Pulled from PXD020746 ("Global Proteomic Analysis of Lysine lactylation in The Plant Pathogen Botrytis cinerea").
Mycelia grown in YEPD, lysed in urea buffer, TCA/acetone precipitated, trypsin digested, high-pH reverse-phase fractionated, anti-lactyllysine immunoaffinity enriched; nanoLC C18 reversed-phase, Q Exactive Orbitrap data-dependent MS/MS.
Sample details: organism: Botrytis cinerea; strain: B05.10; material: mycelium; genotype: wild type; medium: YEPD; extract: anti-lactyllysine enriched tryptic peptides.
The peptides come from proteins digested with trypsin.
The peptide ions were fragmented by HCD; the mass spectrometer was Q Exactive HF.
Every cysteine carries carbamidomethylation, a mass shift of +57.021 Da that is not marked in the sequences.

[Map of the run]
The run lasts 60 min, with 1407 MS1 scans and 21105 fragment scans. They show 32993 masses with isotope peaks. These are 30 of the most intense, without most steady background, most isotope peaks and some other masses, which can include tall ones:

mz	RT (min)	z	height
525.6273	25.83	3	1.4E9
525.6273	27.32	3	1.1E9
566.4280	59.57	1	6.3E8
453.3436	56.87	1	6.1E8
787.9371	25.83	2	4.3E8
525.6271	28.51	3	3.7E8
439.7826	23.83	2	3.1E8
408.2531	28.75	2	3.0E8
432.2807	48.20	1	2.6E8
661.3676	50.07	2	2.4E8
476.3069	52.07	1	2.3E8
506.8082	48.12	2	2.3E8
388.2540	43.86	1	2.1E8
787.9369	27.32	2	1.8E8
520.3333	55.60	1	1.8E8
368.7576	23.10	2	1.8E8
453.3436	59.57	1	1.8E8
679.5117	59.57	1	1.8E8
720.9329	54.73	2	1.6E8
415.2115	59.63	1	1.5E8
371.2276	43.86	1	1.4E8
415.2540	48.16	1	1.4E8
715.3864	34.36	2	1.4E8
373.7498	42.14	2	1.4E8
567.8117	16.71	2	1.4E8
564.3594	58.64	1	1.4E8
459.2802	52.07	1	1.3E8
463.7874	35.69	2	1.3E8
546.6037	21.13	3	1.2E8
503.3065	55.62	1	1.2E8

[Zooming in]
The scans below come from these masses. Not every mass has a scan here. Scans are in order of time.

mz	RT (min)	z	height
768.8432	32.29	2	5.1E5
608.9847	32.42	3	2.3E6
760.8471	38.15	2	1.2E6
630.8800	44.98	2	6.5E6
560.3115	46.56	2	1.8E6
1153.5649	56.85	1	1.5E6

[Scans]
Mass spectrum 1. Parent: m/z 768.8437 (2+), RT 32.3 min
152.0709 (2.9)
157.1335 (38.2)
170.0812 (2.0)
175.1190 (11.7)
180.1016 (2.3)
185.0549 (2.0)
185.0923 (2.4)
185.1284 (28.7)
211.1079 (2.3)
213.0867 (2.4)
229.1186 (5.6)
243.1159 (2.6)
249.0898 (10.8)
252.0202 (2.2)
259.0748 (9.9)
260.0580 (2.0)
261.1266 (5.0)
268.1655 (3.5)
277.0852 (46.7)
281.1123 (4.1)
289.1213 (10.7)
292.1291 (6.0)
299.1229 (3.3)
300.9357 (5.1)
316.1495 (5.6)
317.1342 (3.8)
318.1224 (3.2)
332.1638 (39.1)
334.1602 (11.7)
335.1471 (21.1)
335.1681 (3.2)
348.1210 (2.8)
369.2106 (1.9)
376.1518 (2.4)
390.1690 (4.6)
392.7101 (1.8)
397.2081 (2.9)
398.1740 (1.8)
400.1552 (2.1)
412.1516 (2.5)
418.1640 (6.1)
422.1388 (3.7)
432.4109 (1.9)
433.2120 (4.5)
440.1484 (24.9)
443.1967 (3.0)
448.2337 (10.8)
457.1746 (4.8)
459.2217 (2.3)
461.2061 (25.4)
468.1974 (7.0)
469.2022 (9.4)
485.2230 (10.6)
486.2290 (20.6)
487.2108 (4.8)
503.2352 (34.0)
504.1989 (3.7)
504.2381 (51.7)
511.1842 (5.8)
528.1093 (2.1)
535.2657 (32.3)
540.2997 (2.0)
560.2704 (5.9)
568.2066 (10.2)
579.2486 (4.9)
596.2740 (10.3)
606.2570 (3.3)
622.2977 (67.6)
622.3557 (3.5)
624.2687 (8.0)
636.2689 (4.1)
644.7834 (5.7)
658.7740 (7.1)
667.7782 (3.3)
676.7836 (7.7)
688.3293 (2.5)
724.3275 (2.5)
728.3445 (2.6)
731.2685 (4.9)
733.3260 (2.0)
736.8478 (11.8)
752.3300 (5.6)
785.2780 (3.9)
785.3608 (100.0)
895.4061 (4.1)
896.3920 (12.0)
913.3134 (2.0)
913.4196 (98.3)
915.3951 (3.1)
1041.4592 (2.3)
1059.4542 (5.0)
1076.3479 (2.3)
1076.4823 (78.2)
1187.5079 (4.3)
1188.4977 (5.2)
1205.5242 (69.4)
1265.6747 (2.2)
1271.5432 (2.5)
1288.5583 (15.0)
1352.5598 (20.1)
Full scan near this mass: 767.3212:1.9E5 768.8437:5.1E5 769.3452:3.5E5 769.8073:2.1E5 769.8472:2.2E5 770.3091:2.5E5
Annotation:
175.1190  y1+ +R
335.1471  y2+ +C
448.2337  y3+ +I
535.2657  y4+ +S
622.2977  y5+ +S
785.3608  y6+ +Y
913.4196  y7+ +Q
1076.4823  y8+ +Y
1205.5242  y9+ +E
1352.5598  y10+ +M(ox)
676.7836  y10++
733.3260  y11++ +I
185.1284  b2+ +AI
332.1638  b3+ +M(ox)
461.2061  b4+ +E
624.2687  b5+ +Y
752.3300  b6+ +Q
915.3951  b7+ +Y
318.1224  y2-NH3+
895.4061  y7-H2O+
896.3920  y7-NH3+
1059.4542  y8-NH3+
1187.5079  y9-H2O+
1188.4977  y9-NH3+
1288.5583  y10-CH4SO+
644.7834  y10-CH4SO++
667.7782  y10-H2O++
724.3275  y11-H2O++
268.1655  b3-CH4SO+
397.2081  b4-CH4SO+
443.1967  b4-H2O+
560.2704  b5-CH4SO+
606.2570  b5-H2O+
688.3293  b6-CH4SO+
157.1335  a2+
433.2120  a4+
596.2740  a5+
736.8478  precursor-CH4SO++
249.0898  int M(ox)E-CO
259.0748  int M(ox)E-H2O
261.1266  int IM(ox)
277.0852  int M(ox)E
292.1291  int YQ
390.1690  int IM(ox)E
422.1388  int M(ox)EY-H2O
440.1484  int M(ox)EY
568.2066  int M(ox)EYQ
Best hit: AIM(ox)EYQYSSICR
Chance of being right: 99%
Other contenders: none

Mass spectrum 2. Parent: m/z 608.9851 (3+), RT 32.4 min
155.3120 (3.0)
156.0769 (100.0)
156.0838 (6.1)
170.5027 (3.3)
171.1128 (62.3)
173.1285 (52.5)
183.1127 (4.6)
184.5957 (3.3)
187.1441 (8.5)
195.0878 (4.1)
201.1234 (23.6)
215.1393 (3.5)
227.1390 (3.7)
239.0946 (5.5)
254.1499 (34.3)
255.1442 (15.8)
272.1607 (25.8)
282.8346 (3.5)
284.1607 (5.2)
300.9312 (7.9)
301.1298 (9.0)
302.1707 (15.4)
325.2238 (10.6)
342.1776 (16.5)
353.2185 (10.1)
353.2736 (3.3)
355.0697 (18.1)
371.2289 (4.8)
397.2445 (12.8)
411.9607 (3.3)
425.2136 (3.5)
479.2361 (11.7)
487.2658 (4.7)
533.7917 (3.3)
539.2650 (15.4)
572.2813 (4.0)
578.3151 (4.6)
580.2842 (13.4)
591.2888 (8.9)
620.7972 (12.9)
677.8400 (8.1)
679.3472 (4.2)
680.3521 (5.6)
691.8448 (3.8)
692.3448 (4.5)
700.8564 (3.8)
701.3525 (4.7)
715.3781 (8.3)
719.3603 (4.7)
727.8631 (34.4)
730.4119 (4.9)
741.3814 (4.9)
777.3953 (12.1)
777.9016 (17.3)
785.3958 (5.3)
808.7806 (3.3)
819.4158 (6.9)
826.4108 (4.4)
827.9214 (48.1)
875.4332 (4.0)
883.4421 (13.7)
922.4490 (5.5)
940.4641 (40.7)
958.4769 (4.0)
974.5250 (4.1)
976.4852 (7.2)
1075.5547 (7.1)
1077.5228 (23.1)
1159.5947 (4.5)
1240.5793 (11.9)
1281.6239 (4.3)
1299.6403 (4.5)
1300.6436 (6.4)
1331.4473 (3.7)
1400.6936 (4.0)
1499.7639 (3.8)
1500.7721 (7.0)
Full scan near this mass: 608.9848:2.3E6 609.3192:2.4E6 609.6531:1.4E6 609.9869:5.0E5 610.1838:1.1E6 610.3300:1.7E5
Annotation:
156.0769  y1+ +H
255.1442  y2+ +V
342.1776  y3+ +S
479.2361  y4+ +H
580.2842  y5+ +T
679.3472  y6+ +V
883.4421  y8+ +GF
940.4641  y9+ +G
1077.5228  y10+ +H
539.2650  y10++
1240.5793  y11+ +Y
620.7972  y11++
727.8631  y13++ +TL
777.3953  y14++ +V
827.9214  y15++ +T
171.1128  b2+ +AV
272.1607  b3+ +T
371.2289  b4+ +V
922.4490  y9-H2O+
254.1499  b3-H2O+
353.2185  b4-H2O+
730.4119  b7-H2O+
173.1285  int VT-CO
183.1127  int VT-H2O
187.1441  int TL-CO
195.0878  int HG
201.1234  int VT
215.1393  int TL
284.1607  int TVT-H2O
301.1298  int YH
302.1707  int TVT
425.2136  int VTHS
777.9016  y14++ iso1
Best hit: AVTVTLYHGGFVTHSVH
Chance of being right: 99%
Other contenders: none

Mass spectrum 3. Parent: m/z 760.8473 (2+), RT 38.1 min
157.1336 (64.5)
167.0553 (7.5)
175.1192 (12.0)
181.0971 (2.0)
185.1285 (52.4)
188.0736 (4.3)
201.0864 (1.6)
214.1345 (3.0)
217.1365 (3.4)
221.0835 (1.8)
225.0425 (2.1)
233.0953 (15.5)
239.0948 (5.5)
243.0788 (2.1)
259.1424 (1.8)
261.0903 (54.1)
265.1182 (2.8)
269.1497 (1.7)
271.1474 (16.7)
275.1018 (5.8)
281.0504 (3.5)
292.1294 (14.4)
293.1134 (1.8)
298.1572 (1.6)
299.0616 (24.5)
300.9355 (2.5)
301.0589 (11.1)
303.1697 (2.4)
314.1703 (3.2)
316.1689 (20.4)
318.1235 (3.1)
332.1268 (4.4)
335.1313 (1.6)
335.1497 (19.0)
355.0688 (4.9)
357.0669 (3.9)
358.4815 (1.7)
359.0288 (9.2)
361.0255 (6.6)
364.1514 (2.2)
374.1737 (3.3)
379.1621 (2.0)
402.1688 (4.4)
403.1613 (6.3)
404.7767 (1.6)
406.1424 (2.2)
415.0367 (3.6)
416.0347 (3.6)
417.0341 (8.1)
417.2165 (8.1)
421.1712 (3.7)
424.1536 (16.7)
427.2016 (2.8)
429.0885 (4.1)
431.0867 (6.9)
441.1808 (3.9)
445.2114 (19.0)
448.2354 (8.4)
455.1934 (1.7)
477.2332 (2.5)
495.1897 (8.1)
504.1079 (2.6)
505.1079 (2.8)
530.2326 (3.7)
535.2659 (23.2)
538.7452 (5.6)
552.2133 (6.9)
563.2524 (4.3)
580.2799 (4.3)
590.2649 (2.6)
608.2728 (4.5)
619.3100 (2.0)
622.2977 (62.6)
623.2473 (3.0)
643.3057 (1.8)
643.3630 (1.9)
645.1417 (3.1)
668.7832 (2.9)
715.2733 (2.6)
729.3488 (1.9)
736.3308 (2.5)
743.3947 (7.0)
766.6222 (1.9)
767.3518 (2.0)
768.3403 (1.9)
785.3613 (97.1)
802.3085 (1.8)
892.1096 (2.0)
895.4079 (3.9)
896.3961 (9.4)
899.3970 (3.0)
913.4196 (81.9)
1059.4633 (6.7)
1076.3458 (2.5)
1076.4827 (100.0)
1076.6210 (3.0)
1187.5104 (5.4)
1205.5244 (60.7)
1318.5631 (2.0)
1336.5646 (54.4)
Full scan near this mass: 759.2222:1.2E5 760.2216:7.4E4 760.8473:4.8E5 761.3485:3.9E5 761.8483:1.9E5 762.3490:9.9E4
Relative to scan 1, the neutral mass is about 15.99 Da lighter. Shared peaks include scan 1's y2+, y3+, y4+, y5+, y6+, y7+, y8+ and y9+. Shifted by that mass: that scan's b3+ to 316.1689, b4+ to 445.2114, b5+ to 608.2728, b6+ to 736.3308, b7+ to 899.3970.
Annotation:
175.1192  y1+ +R
335.1497  y2+ +C
448.2354  y3+ +I
535.2659  y4+ +S
622.2977  y5+ +S
785.3613  y6+ +Y
913.4196  y7+ +Q
1076.4827  y8+ +Y
538.7452  y8++
1205.5244  y9+ +E
1336.5646  y10+ +M
668.7832  y10++
185.1285  b2+ +AI
316.1689  b3+ +M
445.2114  b4+ +E
608.2728  b5+ +Y
736.3308  b6+ +Q
899.3970  b7+ +Y
318.1235  y2-NH3+
767.3518  y6-H2O+
768.3403  y6-NH3+
895.4079  y7-H2O+
896.3961  y7-NH3+
1059.4633  y8-NH3+
530.2326  y8-NH3++
1187.5104  y9-H2O+
1318.5631  y10-H2O+
298.1572  b3-H2O+
427.2016  b4-H2O+
590.2649  b5-H2O+
157.1336  a2+
417.2165  a4+
580.2799  a5+
233.0953  int ME-CO
243.0788  int ME-H2O
261.0903  int ME
265.1182  int EY-CO
275.1018  int EY-H2O
292.1294  int YQ
293.1134  int EY
374.1737  int IME
379.1621  int QYS
403.1613  int EYQ-H2O
406.1424  int MEY-H2O
421.1712  int EYQ
424.1536  int MEY
455.1934  int YQY
552.2133  int MEYQ
Best hit: AIMEYQYSSICR
Chance of being right: 99%
Other contenders: none

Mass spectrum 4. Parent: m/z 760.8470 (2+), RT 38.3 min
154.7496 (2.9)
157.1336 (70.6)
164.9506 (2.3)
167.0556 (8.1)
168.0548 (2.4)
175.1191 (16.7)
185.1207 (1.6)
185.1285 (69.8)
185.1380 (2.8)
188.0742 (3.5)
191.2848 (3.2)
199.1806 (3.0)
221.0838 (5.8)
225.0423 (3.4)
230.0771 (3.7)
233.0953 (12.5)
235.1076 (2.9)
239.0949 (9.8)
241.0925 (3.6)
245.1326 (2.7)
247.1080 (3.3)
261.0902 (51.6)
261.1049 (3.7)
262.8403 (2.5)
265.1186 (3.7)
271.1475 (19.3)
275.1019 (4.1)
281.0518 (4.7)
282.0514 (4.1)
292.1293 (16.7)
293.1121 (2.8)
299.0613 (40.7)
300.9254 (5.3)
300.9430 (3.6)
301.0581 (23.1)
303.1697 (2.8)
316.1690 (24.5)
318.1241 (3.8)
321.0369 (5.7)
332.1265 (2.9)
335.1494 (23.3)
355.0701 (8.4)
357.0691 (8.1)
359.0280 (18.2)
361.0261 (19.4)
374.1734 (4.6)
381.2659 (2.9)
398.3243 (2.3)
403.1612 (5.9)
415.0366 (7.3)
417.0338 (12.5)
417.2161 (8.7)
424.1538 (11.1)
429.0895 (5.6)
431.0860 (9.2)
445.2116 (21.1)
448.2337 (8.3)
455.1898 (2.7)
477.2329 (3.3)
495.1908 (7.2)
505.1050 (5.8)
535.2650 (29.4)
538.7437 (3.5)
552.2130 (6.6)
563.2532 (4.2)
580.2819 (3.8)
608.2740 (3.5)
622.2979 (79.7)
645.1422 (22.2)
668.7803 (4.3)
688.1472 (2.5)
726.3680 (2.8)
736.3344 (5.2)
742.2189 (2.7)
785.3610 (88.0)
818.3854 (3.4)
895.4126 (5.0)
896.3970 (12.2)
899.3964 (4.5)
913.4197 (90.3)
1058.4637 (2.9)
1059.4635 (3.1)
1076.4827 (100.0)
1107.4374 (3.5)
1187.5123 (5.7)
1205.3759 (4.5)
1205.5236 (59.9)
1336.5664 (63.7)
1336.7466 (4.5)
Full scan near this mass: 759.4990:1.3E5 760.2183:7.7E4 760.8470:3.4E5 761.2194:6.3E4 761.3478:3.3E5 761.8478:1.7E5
Same precursor as scan 3 and at about the same time. Shared peaks include that scan's y5+, y6+, y7+, y8+, y8++, y9+, y10+ and y10++.
Annotation:
175.1191  y1+ +R
335.1494  y2+ +C
448.2337  y3+ +I
535.2650  y4+ +S
622.2979  y5+ +S
785.3610  y6+ +Y
913.4197  y7+ +Q
1076.4827  y8+ +Y
538.7437  y8++
1205.5236  y9+ +E
1336.5664  y10+ +M
668.7803  y10++
185.1285  b2+ +AI
316.1690  b3+ +M
445.2116  b4+ +E
608.2740  b5+ +Y
736.3344  b6+ +Q
899.3964  b7+ +Y
318.1241  y2-NH3+
895.4126  y7-H2O+
896.3970  y7-NH3+
1058.4637  y8-H2O+
1059.4635  y8-NH3+
1187.5123  y9-H2O+
157.1336  a2+
417.2161  a4+
580.2819  a5+
233.0953  int ME-CO
245.1326  int IM
261.0902  int ME
265.1186  int EY-CO
275.1019  int EY-H2O
292.1293  int YQ
293.1121  int EY
374.1734  int IME
424.1538  int MEY
455.1898  int YQY
552.2130  int MEYQ
Best hit: AIMEYQYSSICR
Chance of being right: 99%
Other contenders: none

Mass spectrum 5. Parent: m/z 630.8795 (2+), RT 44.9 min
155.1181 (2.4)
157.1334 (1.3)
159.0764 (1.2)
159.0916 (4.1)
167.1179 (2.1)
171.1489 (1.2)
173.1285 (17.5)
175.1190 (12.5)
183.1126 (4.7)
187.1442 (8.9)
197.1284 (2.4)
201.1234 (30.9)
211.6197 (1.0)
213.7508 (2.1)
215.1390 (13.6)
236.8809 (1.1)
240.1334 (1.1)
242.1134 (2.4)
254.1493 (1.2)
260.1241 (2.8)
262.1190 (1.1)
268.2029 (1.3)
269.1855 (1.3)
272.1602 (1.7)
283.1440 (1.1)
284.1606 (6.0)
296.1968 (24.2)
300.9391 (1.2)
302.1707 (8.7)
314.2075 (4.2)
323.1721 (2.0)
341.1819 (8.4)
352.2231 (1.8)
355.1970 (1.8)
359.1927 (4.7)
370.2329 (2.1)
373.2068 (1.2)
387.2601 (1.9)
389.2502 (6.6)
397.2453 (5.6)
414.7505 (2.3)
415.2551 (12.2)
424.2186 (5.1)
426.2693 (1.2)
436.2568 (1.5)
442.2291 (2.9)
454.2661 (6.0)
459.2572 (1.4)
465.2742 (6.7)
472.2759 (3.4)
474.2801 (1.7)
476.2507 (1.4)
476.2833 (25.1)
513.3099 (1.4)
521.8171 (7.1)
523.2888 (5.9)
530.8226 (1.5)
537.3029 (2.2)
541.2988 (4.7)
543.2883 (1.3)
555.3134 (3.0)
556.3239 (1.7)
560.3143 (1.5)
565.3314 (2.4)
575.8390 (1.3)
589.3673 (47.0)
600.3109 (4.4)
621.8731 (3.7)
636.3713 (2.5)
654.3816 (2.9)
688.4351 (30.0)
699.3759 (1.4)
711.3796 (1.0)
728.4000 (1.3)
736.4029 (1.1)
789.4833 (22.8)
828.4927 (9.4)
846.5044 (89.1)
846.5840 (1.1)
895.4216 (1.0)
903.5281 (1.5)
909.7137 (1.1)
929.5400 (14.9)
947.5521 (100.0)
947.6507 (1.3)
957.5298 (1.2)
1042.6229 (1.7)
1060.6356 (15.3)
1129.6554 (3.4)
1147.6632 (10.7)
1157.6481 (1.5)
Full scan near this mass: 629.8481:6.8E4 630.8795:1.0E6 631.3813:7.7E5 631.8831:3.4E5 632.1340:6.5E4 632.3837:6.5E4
Annotation:
175.1190  y1+ +R
389.2502  y2+ +K(hib)
476.2833  y3+ +S
589.3673  y4+ +L
688.4351  y5+ +V
789.4833  y6+ +T
846.5044  y7+ +G
947.5521  y8+ +T
474.2801  y8++
1060.6356  y9+ +I
530.8226  y9++
1147.6632  y10+ +S
201.1234  b2+ +LS
314.2075  b3+ +I
415.2551  b4+ +T
472.2759  b5+ +G
459.2572  y3-NH3+
828.4927  y7-H2O+
414.7505  y7-H2O++
929.5400  y8-H2O+
465.2742  y8-H2O++
1042.6229  y9-H2O+
521.8171  y9-H2O++
1129.6554  y10-H2O+
565.3314  y10-H2O++
183.1126  b2-H2O+
296.1968  b3-H2O+
397.2453  b4-H2O+
454.2661  b5-H2O+
555.3134  b6-H2O+
654.3816  b7-H2O+
173.1285  a2+
387.2601  a4+
621.8731  precursor-H2O++
159.0764  int TG
187.1442  int IT-CO
197.1284  int IT-H2O
215.1390  int IT
242.1134  int TGT-H2O
254.1493  int ITG-H2O
260.1241  int TGT
272.1602  int ITG
284.1606  int SK(hib)-H2O
302.1707  int SK(hib)
359.1927  int SITG
373.2068  int ITGT
Best hit: LSITGTVLSK(hib)R
Chance of being right: 90%
Other contenders: none

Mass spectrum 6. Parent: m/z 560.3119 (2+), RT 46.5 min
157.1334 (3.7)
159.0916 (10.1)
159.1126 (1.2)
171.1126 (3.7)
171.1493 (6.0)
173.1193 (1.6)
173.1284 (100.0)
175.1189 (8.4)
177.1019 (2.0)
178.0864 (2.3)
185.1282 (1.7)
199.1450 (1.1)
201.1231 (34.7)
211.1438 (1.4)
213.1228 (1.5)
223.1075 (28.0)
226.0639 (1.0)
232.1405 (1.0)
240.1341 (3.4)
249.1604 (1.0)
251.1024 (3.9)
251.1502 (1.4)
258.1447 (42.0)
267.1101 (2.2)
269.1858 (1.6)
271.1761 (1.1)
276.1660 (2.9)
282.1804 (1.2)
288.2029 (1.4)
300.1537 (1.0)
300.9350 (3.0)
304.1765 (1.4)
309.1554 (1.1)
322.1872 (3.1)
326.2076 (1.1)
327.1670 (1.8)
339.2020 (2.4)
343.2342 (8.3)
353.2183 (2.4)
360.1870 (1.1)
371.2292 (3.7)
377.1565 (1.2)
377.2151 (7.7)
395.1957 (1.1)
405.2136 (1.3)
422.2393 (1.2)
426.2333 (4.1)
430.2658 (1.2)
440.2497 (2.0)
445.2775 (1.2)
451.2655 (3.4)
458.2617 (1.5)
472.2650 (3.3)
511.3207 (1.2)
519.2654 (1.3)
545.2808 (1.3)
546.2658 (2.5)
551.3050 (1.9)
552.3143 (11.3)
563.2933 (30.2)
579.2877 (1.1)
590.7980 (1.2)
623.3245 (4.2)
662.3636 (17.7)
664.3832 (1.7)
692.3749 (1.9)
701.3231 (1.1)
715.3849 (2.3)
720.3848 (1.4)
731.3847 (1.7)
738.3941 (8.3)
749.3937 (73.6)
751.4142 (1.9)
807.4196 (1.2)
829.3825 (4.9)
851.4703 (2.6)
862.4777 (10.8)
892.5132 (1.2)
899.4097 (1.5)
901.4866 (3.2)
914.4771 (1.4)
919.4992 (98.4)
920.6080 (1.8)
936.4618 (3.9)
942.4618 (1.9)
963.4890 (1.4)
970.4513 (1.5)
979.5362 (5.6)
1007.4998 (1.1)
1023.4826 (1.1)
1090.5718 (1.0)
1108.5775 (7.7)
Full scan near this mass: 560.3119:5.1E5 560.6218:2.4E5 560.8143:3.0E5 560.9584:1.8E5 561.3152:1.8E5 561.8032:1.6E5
Annotation:
175.1189  y1+ +R
276.1660  y2+ +T
377.2151  y3+ +T
563.2933  y4+ +W
662.3636  y5+ +V
749.3937  y6+ +S
862.4777  y7+ +L
919.4992  y8+ +G
201.1231  b2+ +SL
258.1447  b3+ +G
371.2292  b4+ +L
458.2617  b5+ +S
360.1870  y3-NH3+
545.2808  y4-H2O+
546.2658  y4-NH3+
731.3847  y6-H2O+
901.4866  y8-H2O+
240.1341  b3-H2O+
353.2183  b4-H2O+
440.2497  b5-H2O+
173.1284  a2+
343.2342  a4+
430.2658  a5+
551.3050  precursor-H2O++
171.1126  int LG
159.0916  immonium W
Best hit: SLGLSVWTTR
Chance of being right: 99%
Other contenders: none

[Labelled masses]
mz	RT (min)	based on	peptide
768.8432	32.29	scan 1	AIM(ox)EYQYSSICR
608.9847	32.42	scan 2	AVTVTLYHGGFVTHSVH
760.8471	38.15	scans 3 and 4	AIMEYQYSSICR
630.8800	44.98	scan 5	LSITGTVLSK(hib)R
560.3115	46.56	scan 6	SLGLSVWTTR
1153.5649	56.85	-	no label